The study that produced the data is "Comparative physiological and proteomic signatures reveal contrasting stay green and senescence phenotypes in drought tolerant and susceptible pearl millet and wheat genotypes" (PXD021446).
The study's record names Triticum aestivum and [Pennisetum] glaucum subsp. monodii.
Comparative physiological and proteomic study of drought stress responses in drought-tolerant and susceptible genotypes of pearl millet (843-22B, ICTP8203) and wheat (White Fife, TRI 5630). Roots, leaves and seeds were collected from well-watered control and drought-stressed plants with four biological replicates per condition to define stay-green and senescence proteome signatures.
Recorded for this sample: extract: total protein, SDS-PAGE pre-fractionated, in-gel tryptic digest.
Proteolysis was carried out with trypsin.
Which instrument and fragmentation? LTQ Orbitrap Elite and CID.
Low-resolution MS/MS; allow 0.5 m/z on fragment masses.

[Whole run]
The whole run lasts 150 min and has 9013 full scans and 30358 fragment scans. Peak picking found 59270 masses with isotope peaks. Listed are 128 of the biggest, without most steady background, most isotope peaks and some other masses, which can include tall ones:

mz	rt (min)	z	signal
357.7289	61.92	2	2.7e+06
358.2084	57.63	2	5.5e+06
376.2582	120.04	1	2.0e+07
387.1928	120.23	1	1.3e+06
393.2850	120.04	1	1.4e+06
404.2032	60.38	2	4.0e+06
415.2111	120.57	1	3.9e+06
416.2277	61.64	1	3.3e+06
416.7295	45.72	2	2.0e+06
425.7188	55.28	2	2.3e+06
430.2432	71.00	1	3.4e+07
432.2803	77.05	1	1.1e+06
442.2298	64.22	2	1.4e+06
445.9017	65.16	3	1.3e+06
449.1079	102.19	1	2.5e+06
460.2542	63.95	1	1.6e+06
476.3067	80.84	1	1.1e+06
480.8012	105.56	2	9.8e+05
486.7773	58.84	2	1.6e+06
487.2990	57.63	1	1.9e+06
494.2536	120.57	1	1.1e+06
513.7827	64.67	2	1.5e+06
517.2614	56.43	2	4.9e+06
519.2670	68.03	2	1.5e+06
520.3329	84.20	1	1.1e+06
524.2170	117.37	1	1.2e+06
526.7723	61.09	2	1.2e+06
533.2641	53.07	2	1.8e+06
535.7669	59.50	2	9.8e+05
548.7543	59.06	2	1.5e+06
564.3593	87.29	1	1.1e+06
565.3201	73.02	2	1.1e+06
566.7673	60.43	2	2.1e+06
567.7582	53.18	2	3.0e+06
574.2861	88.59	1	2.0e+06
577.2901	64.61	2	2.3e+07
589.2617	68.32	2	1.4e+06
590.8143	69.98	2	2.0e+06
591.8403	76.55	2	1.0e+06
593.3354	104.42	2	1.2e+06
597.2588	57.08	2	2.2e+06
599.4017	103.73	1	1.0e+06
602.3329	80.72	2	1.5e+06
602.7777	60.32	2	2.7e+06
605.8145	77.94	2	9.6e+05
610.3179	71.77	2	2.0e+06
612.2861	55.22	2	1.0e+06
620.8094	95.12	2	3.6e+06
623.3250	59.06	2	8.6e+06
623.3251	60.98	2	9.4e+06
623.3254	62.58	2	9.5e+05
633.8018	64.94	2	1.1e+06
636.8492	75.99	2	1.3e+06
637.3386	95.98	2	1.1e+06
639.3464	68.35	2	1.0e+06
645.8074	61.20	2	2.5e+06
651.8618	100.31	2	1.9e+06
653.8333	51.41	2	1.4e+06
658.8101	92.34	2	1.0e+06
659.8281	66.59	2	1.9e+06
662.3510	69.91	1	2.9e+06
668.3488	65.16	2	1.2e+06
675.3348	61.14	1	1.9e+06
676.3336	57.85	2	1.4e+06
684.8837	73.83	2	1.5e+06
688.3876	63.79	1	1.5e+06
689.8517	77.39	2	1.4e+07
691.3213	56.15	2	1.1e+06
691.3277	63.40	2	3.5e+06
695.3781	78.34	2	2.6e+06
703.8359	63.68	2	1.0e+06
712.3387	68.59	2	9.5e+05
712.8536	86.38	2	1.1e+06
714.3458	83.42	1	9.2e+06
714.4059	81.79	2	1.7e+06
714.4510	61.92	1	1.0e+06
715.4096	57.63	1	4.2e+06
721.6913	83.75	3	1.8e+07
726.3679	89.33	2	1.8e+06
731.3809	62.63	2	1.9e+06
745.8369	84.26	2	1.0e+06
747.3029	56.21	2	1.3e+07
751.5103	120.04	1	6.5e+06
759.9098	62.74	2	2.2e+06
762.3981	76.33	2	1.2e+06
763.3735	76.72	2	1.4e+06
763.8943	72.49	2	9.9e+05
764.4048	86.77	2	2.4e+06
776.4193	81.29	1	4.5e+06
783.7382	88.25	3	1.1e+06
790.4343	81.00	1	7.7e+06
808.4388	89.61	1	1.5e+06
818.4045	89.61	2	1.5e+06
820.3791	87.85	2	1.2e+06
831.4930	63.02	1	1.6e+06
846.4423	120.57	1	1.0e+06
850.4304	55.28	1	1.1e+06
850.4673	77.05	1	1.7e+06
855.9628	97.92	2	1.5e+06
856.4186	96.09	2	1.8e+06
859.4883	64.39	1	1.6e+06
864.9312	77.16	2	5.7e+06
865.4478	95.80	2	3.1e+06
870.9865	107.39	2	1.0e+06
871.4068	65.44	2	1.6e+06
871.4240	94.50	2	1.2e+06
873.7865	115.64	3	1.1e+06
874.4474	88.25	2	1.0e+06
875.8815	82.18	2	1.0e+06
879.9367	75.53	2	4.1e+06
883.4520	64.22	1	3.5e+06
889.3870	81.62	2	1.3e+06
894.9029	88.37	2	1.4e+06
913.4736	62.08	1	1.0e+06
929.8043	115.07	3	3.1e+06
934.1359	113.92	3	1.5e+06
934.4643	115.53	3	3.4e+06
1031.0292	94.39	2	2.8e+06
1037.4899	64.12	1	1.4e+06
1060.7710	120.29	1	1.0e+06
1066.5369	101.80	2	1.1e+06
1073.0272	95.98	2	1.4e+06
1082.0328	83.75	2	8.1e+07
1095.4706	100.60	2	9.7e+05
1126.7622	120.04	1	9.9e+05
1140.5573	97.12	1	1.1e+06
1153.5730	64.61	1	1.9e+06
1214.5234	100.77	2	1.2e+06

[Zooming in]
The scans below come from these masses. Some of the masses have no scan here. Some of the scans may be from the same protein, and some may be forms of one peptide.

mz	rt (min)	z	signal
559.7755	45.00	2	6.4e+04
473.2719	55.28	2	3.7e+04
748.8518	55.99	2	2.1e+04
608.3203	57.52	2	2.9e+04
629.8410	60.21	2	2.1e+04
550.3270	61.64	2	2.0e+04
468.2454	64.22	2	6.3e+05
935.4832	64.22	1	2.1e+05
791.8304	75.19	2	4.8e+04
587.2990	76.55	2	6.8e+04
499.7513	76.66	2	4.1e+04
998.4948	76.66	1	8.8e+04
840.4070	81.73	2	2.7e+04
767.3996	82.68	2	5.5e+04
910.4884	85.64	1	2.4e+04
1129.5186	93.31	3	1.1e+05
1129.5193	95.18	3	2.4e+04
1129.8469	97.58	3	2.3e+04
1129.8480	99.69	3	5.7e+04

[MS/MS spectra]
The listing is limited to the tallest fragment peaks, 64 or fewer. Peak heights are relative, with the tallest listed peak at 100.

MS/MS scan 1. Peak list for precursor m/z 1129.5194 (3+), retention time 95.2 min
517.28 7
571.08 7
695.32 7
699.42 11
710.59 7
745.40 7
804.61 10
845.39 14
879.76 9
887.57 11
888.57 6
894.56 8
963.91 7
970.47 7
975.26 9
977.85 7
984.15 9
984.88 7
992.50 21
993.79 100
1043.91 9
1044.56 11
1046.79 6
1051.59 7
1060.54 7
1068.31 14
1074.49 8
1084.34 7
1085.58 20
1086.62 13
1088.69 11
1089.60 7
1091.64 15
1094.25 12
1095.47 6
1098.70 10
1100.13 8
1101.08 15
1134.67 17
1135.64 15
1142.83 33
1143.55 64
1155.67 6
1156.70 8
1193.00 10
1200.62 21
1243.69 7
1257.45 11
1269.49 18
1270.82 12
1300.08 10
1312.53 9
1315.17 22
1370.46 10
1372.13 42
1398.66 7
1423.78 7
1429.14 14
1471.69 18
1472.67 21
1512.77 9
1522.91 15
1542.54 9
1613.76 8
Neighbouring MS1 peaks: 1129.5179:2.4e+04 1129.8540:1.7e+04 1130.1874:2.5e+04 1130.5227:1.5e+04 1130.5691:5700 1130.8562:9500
Peaks accounted for: {"993.79": "y16++", "1372.13": "y23++", "1142.83": "y19++", "1200.62": "y20++", "992.50": "y8", "1471.69": "y25++", "1269.49": "y10", "1091.64": "y29+++", "845.39": "y7", "699.42": "y11++", "1257.45": "y21++", "887.57": "y14++", "1043.91": "y17++", "1512.77": "y12", "1074.49": "a11", "1613.76": "b16", "517.28": "y4", "1084.34": "b11-H2O", "970.47": "b10-NH3", "1155.67": "y9"}
Assignment: NGDGTSLNDLDPTTPDNFDKNYFTNLEVNR 99%
Protein: a variant or close relative of Peroxidase (CFC21_099336, A0A9R1LYU4, Triticum aestivum)

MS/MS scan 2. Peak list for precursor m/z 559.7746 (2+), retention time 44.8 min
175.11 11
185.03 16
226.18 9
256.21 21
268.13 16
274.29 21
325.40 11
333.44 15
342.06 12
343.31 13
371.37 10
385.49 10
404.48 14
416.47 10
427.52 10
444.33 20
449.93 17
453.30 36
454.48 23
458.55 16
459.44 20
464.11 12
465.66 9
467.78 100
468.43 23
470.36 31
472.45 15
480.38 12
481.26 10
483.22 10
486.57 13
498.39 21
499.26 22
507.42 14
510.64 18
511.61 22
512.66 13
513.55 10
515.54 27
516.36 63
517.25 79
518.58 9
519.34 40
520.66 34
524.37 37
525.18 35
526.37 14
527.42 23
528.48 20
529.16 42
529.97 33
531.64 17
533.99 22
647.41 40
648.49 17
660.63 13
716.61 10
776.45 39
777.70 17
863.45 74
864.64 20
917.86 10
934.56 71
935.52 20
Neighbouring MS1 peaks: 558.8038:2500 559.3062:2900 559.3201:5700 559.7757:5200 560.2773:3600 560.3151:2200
Peaks accounted for: {"467.78": "y9++", "863.45": "y8", "934.56": "y9", "647.41": "y6", "519.34": "y5", "776.45": "y7", "524.37": "y10++", "256.21": "b3", "935.52": "y9 iso1", "444.33": "a5", "864.64": "y8 iso1", "648.49": "y6 iso1", "472.45": "b5", "343.31": "b4", "175.11": "y1"}
Assignment: ALASEQDASAR 99%
Protein: Coatomer subunit beta (LOC123069738, A0A9R1JTU6, Triticum aestivum)

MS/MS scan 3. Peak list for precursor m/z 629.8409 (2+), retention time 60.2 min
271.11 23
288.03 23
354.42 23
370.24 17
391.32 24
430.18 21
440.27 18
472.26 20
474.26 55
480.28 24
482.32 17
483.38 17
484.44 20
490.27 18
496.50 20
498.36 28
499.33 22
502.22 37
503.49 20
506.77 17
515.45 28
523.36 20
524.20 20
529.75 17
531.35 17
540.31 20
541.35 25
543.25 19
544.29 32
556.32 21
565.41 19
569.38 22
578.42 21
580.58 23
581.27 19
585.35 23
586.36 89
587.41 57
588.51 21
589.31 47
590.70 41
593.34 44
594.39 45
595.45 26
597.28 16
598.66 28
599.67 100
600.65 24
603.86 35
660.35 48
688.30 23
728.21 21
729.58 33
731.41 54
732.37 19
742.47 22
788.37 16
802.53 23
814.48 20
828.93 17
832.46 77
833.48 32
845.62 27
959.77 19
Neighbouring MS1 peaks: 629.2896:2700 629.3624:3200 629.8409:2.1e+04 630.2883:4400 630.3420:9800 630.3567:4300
Peaks accounted for: {"832.46": "y8", "474.26": "y4", "731.41": "y7", "660.35": "y6", "589.31": "y5", "502.22": "y9++", "833.48": "y8 iso1", "580.58": "y11++", "814.48": "a9 or y8-H2O", "581.27": "b6-H2O", "732.37": "y7 iso1"}
Assignment: VGVK[Carbamyl]TAADGEIR 85% / other 15%
Protein: Peroxidase (CFC21_110668, A0A9R1MND9, Triticum aestivum)

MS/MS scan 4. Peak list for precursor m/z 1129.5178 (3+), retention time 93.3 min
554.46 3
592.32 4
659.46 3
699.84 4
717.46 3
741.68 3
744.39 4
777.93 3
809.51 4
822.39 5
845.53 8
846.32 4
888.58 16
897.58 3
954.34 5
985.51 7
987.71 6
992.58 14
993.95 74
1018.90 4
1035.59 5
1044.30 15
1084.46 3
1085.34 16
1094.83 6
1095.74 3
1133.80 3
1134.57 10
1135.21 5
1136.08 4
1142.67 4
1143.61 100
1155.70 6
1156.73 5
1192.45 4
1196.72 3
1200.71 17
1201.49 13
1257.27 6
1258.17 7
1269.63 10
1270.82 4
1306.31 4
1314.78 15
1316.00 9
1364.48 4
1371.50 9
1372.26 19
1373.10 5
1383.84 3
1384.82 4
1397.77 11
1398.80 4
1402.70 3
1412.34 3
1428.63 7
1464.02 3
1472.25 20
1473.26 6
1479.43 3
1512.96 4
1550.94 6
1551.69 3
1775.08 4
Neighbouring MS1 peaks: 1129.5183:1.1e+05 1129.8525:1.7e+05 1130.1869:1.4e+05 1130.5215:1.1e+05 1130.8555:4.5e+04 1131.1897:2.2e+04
The same precursor as scan 1, but 2 min earlier. Shared peaks include that scan's y7, y8, y9, y10, y16++, y17++, y20++ and y21++.
Peaks accounted for: {"993.95": "y16++", "1200.71": "y20++", "1044.30": "y17++", "1314.78": "y22++", "992.58": "y8", "1397.77": "y11", "1269.63": "y10", "1371.50": "y23++", "845.53": "y7", "1257.27": "y21++", "1155.70": "y9", "1094.83": "y18++", "1550.94": "y27++", "1156.73": "y9 iso1", "744.39": "y6", "1398.80": "y11 iso1", "1270.82": "y10 iso1", "1084.46": "b11-H2O"}
Assignment: NGDGTSLNDLDPTTPDNFDKNYFTNLEVNR 99%
Protein: a variant or close relative of Peroxidase (CFC21_099336, A0A9R1LYU4, Triticum aestivum)

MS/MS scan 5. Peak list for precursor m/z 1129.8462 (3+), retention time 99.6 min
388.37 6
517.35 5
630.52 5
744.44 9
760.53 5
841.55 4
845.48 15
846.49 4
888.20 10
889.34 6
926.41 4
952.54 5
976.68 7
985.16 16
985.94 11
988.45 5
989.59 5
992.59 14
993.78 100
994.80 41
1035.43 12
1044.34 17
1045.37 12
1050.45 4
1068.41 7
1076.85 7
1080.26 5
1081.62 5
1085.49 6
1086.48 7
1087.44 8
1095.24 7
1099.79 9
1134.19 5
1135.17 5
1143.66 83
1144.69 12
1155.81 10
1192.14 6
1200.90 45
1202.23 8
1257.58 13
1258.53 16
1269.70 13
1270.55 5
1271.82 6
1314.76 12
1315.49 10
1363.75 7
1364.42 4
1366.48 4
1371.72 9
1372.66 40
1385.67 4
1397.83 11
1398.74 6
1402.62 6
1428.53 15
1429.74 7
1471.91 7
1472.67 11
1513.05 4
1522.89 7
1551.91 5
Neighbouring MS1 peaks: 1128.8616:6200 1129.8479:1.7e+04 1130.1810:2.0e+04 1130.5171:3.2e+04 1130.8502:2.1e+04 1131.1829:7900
Peaks accounted for: {"993.78": "y16++", "1143.66": "y19++", "1200.90": "y20++", "1044.34": "y17++", "985.16": "y16-H2O++", "845.48": "y7", "1428.53": "y24++", "992.59": "y8", "1257.58": "y21++", "1269.70": "y10", "1397.83": "y11", "1472.67": "y25++", "1155.81": "y9", "1315.49": "y22++", "888.20": "y14++", "744.44": "y6", "1522.89": "y26++", "1095.24": "y18++", "1398.74": "y11 iso1", "1085.49": "b11-NH3", "1192.14": "y20-H2O++", "388.37": "y3", "1270.55": "y10 iso1", "630.52": "y5", "517.35": "y4", "846.49": "y7 iso1"}
Assignment: NGDGTSLNDLDPTTPDN[Deamidated]FDKNYFTNLEVNR 50% / NGDGTSLNDLDPTTPDNFDKN[Deamidated]YFTNLEVNR 30% / N[Deamidated]GDGTSLNDLDPTTPDNFDKNYFTNLEVNR 5% / other 15%
Localization is not certain.
Protein: a variant or close relative of Peroxidase (CFC21_099336, A0A9R1LYU4, Triticum aestivum)

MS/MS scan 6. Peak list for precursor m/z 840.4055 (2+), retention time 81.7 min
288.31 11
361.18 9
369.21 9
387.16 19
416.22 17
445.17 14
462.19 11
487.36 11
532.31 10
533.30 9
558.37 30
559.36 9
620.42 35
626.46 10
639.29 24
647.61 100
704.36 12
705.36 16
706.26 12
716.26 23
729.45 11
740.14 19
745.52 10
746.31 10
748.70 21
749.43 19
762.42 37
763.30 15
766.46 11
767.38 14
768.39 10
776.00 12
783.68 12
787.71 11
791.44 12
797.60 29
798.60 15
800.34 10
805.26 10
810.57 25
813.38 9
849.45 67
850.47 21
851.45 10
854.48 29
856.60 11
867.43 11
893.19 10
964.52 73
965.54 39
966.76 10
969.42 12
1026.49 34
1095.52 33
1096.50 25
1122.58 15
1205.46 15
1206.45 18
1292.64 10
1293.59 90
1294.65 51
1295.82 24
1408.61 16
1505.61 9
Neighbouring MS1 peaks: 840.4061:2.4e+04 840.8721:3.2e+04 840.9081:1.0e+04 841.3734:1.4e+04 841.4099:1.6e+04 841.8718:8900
Peaks accounted for: {"647.61": "y12++", "1293.59": "y12", "964.52": "y9", "849.45": "y8", "1294.65": "y12 iso1", "965.54": "y9 iso1", "762.42": "y7", "1095.52": "y10", "558.37": "y5", "1096.50": "y10 iso1", "716.26": "b7", "850.47": "y8 iso1", "387.16": "b4", "416.22": "y3", "705.36": "y6", "1408.61": "y13", "1122.58": "b11", "763.30": "y7 iso1", "288.31": "y2", "487.36": "y4", "559.36": "y5 iso1", "369.21": "b4-H2O", "1505.61": "b15", "813.38": "b8-H2O"}
Assignment: IGTDPTMDSGFAAQLR 99%
Protein: Peroxidase (CFC21_110668, A0A9R1MND9, Triticum aestivum)

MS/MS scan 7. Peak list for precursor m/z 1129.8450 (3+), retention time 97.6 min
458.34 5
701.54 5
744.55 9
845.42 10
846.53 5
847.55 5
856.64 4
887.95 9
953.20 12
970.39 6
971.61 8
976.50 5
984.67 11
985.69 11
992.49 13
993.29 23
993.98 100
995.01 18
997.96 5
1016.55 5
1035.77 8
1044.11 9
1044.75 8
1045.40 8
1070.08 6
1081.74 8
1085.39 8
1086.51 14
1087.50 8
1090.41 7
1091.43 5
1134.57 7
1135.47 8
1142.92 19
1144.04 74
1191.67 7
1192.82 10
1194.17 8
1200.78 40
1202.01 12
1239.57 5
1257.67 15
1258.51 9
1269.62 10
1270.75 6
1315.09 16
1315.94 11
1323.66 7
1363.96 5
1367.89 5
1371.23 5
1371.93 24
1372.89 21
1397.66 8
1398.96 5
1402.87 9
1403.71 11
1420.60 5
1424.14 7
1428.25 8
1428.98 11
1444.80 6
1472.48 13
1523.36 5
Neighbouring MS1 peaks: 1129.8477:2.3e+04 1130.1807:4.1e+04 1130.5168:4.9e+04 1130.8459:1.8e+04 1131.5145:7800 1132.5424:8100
Peaks accounted for: {"993.98": "y16++", "1200.78": "y20++", "1371.93": "y23++", "1315.09": "y22++", "1257.67": "y21++", "1472.48": "y25++", "992.49": "y8", "1428.98": "y24++", "845.42": "y7", "1269.62": "y10", "744.55": "y6", "887.95": "y14++", "1397.66": "y11", "1085.39": "b11-NH3", "1044.75": "y17++", "1134.57": "y19-H2O++", "970.39": "b10-NH3", "1270.75": "y10 iso1", "846.53": "y7 iso1"}
Assignment: NGDGTSLNDLDPTTPDN[Deamidated]FDKNYFTNLEVNR 45% / NGDGTSLNDLDPTTPDNFDKN[Deamidated]YFTNLEVNR 15% / NGDGTSLNDLDPTTPDNFDKNYFTN[Deamidated]LEVNR 5% / other 35%
Localization is not certain.
Protein: a variant or close relative of Peroxidase (CFC21_099336, A0A9R1LYU4, Triticum aestivum), if the peptide is right

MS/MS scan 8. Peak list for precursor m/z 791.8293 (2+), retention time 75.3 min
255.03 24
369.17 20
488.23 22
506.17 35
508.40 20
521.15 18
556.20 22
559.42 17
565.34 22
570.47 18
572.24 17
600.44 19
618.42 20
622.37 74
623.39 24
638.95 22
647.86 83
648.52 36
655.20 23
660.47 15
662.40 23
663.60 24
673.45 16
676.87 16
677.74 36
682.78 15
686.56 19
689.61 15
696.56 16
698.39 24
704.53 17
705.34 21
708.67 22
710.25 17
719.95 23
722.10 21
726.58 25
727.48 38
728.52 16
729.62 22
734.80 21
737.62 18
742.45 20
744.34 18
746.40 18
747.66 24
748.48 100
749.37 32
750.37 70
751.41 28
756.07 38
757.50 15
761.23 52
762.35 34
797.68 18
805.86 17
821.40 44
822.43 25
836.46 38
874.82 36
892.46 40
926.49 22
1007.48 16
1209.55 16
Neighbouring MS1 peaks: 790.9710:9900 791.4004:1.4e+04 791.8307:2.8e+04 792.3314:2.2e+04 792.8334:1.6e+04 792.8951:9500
Peaks accounted for: {"622.37": "y5", "750.37": "y6", "821.40": "y7", "892.46": "y8", "751.41": "y6 iso1", "822.43": "y7 iso1", "623.39": "y5 iso1", "719.95": "y14++", "662.40": "y13++", "565.34": "y4", "508.40": "y3", "744.34": "b9-H2O", "1209.55": "y11", "1007.48": "y9"}
Assignment: GSDGGSDDAAQGGWFR 99%
Protein: Protein YIP (LOC123078543, A0A3B6GTI3, Triticum aestivum)

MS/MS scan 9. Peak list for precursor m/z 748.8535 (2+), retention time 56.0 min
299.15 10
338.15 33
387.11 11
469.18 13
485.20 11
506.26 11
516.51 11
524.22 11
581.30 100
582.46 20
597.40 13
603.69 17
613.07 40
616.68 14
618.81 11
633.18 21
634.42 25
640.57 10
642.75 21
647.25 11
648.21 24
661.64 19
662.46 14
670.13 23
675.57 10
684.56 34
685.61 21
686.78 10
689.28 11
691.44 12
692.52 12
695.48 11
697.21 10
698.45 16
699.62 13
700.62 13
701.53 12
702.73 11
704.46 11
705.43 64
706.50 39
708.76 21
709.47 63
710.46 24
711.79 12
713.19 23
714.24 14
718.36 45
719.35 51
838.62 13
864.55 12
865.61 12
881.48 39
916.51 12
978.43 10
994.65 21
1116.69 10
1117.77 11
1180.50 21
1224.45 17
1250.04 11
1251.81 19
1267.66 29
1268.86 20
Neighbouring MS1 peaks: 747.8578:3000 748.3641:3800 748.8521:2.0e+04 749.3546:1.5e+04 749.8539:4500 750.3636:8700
Peaks accounted for: no ion series assigned
Assignment: no peptide assigned

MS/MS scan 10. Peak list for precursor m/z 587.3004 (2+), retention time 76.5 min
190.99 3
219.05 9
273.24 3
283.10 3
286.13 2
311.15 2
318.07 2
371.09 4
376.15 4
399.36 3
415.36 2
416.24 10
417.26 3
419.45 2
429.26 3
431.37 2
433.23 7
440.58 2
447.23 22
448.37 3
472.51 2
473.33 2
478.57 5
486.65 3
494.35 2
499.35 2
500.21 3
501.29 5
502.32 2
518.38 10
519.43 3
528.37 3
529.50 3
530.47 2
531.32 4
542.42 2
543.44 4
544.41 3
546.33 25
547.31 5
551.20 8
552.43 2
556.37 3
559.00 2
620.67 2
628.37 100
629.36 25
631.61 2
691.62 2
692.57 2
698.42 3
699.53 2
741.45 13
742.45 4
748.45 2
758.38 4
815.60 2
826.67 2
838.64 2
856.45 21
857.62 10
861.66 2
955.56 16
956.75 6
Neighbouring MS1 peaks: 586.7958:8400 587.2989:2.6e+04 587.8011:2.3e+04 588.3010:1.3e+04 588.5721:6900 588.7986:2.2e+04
Peaks accounted for: {"628.37": "y6", "546.33": "b5", "629.36": "y6 iso1", "856.45": "y8", "955.56": "y9", "741.45": "y7", "416.24": "y4", "518.38": "a5", "857.62": "y8 iso1", "219.05": "b2", "433.23": "b4", "956.75": "y9 iso1", "547.31": "b5 iso1", "531.32": "y5", "742.45": "y7 iso1", "758.38": "b7", "528.37": "b5-H2O", "417.26": "y4 iso1"}
Assignment: FAVDLPDGPSR 99%
Protein: Homogentisate 1,2-dioxygenase (CFC21_094975, A0A9R1LP88, Triticum aestivum)

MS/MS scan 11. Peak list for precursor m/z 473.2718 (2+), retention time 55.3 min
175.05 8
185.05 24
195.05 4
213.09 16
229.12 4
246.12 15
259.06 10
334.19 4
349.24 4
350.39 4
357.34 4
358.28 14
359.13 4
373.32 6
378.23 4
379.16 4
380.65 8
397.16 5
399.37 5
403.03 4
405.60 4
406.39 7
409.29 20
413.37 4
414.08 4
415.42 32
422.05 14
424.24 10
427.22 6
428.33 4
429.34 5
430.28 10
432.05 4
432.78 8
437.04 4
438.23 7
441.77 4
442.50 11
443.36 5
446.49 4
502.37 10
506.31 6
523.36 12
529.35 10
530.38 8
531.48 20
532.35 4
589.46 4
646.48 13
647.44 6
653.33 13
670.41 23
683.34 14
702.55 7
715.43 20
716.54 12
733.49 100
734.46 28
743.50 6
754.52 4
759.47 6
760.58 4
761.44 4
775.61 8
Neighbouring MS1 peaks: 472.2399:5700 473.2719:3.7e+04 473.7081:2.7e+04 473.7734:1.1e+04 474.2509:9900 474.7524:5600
Peaks accounted for: {"733.49": "y7", "415.42": "b4", "734.46": "y7 iso1", "715.43": "y7-H2O", "531.48": "y5", "646.48": "y6", "716.54": "y7-H2O iso1", "647.44": "y6 iso1", "373.32": "y3", "743.50": "a8", "532.35": "y5 iso1"}
Assignment: VLSDGTVVR 75% / other 25%
Protein: Alpha/beta hydrolase fold-3 domain-containing protein (CAMPLR22A2D_LOCUS2453, A0A9R1ET74, Triticum aestivum), if the peptide is right

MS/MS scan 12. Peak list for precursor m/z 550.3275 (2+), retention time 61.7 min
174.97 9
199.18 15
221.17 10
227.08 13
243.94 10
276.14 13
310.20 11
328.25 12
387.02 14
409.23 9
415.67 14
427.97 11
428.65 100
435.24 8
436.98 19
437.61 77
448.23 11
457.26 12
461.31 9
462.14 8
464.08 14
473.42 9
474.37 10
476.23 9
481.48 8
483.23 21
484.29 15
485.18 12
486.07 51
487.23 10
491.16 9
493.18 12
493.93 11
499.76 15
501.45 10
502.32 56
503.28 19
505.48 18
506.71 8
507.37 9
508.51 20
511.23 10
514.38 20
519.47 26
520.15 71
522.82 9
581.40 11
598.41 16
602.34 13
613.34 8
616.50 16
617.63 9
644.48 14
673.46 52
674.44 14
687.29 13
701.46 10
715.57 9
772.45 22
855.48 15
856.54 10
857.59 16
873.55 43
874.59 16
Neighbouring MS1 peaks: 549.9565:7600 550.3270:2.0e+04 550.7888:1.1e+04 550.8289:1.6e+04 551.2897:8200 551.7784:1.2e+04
Peaks accounted for: {"437.61": "y7++", "502.32": "y4", "673.46": "y5", "873.55": "y7", "772.45": "y6", "503.28": "y4 iso1", "874.59": "y7 iso1", "598.41": "b5", "855.48": "y7-H2O", "199.18": "a2", "674.44": "y5 iso1", "387.02": "y6++", "276.14": "y2", "227.08": "b2", "328.25": "b3", "310.20": "b3-H2O", "493.93": "y8++", "581.40": "b5-NH3"}
Assignment: LITVK[Carbamyl]PETR 90%
Protein: CBS domain-containing protein (A0A3B6INL0, Triticum aestivum)

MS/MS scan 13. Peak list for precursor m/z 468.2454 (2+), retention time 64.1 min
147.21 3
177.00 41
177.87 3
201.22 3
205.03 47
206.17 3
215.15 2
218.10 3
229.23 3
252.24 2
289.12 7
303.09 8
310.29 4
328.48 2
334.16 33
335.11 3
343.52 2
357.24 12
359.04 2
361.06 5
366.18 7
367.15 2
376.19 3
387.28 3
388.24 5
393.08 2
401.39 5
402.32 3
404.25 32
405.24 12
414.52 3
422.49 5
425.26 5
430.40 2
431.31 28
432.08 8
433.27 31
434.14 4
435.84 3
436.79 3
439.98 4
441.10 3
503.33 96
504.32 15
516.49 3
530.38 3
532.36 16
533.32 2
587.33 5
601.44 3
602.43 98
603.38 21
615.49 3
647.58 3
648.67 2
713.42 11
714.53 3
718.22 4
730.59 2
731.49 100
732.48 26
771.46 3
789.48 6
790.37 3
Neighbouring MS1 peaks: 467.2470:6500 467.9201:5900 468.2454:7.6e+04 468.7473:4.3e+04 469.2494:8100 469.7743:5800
Peaks accounted for: {"731.49": "y7", "602.43": "y6", "503.33": "y5", "205.03": "b2", "334.16": "b3", "404.25": "y4", "433.27": "b4", "732.48": "y7 iso1", "603.38": "y6 iso1", "532.36": "b5", "504.32": "y5 iso1", "357.24": "y7-H2O++", "405.24": "y4 iso1", "713.42": "y7-H2O", "789.48": "b8", "434.14": "b4 iso1", "771.46": "b8-H2O", "387.28": "y4-NH3", "714.53": "y7-H2O iso1", "790.37": "b8 iso1", "147.21": "y1", "533.32": "b5 iso1"}
Assignment: GFEVVDAAK 99%
Protein: a variant or close relative of Peroxidase (CFC21_099336, A0A9R1LYU4, Triticum aestivum)

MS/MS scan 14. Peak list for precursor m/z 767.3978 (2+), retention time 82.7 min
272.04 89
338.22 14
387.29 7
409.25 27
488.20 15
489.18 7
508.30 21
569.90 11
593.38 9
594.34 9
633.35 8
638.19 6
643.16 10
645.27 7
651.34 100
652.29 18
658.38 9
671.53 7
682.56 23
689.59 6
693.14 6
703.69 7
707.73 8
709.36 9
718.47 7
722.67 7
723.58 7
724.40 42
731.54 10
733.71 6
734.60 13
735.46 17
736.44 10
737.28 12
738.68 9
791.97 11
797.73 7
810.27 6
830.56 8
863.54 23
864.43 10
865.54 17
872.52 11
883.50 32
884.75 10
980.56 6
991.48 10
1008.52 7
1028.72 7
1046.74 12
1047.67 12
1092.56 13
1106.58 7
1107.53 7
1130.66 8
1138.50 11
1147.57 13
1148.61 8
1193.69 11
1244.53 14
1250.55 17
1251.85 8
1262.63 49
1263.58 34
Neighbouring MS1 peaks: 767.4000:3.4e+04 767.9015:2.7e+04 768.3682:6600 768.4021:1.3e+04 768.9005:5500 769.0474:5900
Peaks accounted for: {"651.34": "y5", "272.04": "y2", "1262.63": "b12", "1263.58": "b12 iso1", "883.50": "b9", "863.54": "y7", "682.56": "y12++", "652.29": "y5 iso1", "865.54": "b9-H2O", "1250.55": "y11", "488.20": "y4", "1244.53": "b12-H2O", "1147.57": "b11", "1046.74": "b10", "1193.69": "y10", "864.43": "y7 iso1", "991.48": "y8", "1130.66": "b11-NH3", "1148.61": "b11 iso1", "633.35": "y5-H2O", "1028.72": "b10-H2O", "1106.58": "y9", "671.53": "b7", "387.29": "y3"}
Assignment: GLLGSDQVLYTDPR 99%
Protein: Peroxidase (CFC21_110668, A0A9R1MND9, Triticum aestivum)

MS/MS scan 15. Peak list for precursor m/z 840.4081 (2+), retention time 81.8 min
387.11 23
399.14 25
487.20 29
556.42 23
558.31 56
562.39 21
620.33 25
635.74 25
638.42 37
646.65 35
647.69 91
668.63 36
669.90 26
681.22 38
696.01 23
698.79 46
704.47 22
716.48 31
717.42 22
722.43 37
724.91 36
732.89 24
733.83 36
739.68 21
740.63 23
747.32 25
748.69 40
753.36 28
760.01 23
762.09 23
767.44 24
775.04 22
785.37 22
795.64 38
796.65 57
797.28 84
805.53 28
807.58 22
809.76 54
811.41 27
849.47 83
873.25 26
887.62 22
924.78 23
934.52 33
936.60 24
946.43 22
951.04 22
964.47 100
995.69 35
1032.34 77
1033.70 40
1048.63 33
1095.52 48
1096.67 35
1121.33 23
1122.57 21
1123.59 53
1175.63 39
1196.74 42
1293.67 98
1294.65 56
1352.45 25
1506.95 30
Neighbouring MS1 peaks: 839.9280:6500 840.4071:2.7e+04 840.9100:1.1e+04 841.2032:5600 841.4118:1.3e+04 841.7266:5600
Same precursor as scan 6 and at about the same time. Shared peaks include that scan's b4, y4, y5, y8, y9, y10 and y12.
Peaks accounted for: {"964.47": "y9", "1293.67": "y12", "849.47": "y8", "558.31": "y5", "1294.65": "y12 iso1", "1095.52": "y10", "1196.74": "y11", "1096.67": "y10 iso1", "487.20": "y4", "399.14": "y3-NH3", "387.11": "b4", "696.01": "y13-H2O++", "775.04": "y15-H2O++", "946.43": "y9-H2O"}
Assignment: IGTDPTMDSGFAAQLR 99%
Protein: Peroxidase (CFC21_110668, A0A9R1MND9, Triticum aestivum)

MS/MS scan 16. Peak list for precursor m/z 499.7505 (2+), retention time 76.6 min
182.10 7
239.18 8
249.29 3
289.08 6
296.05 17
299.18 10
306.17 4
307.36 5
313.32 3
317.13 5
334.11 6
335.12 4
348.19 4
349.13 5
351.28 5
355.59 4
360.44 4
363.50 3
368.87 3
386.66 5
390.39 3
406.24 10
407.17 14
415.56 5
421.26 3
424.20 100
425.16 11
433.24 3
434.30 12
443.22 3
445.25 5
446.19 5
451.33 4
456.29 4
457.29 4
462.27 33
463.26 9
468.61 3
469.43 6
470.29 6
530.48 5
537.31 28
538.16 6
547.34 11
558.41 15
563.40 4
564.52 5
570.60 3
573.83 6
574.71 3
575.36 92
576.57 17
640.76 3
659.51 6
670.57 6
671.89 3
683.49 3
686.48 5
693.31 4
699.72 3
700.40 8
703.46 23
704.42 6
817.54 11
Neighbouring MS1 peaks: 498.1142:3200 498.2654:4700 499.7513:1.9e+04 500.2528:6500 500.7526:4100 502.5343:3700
Peaks accounted for: {"424.20": "y4", "575.36": "b5", "462.27": "b4", "537.31": "y5", "703.46": "b6", "296.05": "y3", "558.41": "b5-NH3", "407.17": "y4-NH3", "434.30": "a4", "425.16": "y4 iso1", "817.54": "b8", "547.34": "a5", "406.24": "y4-H2O", "299.18": "b3", "463.26": "b4 iso1", "700.40": "y6", "239.18": "y2", "182.10": "y1", "538.16": "y5 iso1", "704.42": "b6 iso1", "445.25": "b4-NH3", "686.48": "b6-NH3"}
Assignment: LNAYIQGGY 99%
Protein: CBS domain-containing protein (A0A3B6INL0, Triticum aestivum)

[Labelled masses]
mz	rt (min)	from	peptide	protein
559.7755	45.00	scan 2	ALASEQDASAR	Coatomer subunit beta (A0A9R1JTU6)
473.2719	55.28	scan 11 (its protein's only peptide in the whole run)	VLSDGTVVR (uncertain)	Alpha/beta hydrolase fold-3 domain-containing protein (A0A9R1ET74), if the peptide is right (rests on one peptide)
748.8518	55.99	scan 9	unlabelled	-
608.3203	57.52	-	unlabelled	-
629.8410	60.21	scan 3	VGVK[Carbamyl]TAADGEIR	Peroxidase (A0A9R1MND9)
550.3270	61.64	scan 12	LITVK[Carbamyl]PETR	CBS domain-containing protein (A0A3B6INL0)
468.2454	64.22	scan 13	GFEVVDAAK	a variant or close relative of Peroxidase (A0A9R1LYU4)
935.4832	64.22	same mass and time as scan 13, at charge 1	GFEVVDAAK	a variant or close relative of Peroxidase (A0A9R1LYU4)
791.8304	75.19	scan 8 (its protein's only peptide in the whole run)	GSDGGSDDAAQGGWFR	Protein YIP (A0A3B6GTI3) (rests on one peptide)
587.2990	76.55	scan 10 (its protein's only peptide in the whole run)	FAVDLPDGPSR	Homogentisate 1,2-dioxygenase (A0A9R1LP88) (rests on one peptide)
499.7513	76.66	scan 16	LNAYIQGGY	CBS domain-containing protein (A0A3B6INL0)
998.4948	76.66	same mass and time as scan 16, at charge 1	LNAYIQGGY	CBS domain-containing protein (A0A3B6INL0)
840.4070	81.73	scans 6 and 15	IGTDPTMDSGFAAQLR	Peroxidase (A0A9R1MND9)
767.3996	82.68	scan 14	GLLGSDQVLYTDPR	Peroxidase (A0A9R1MND9)
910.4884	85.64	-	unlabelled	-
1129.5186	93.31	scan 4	NGDGTSLNDLDPTTPDNFDKNYFTNLEVNR	a variant or close relative of Peroxidase (A0A9R1LYU4)
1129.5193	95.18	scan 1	NGDGTSLNDLDPTTPDNFDKNYFTNLEVNR	a variant or close relative of Peroxidase (A0A9R1LYU4)
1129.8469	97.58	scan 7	NGDGTSLNDLDPTTPDN[Deamidated]FDKNYFTNLEVNR (only a guess)	a variant or close relative of Peroxidase (A0A9R1LYU4), if the peptide is right
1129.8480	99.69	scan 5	NGDGTSLNDLDPTTPDN[Deamidated]FDKNYFTNLEVNR (site uncertain)	a variant or close relative of Peroxidase (A0A9R1LYU4)

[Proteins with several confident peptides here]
- Scans 1, 4, 5 and 13: 2 peptides of Peroxidase (CFC21_099336, A0A9R1LYU4, Triticum aestivum) or of its close relatives. Scan 7 may belong here too.
- Scans 3, 6, 14 and 15: 3 peptides of Peroxidase (CFC21_110668, A0A9R1MND9, Triticum aestivum). These scans cover residues 210-225, 257-270 and 299-310 of its 317 residues.
- Scans 12 and 16: 2 peptides of CBS domain-containing protein (A0A3B6INL0, Triticum aestivum). These scans cover residues 149-157 and 205-213 of its 213 residues.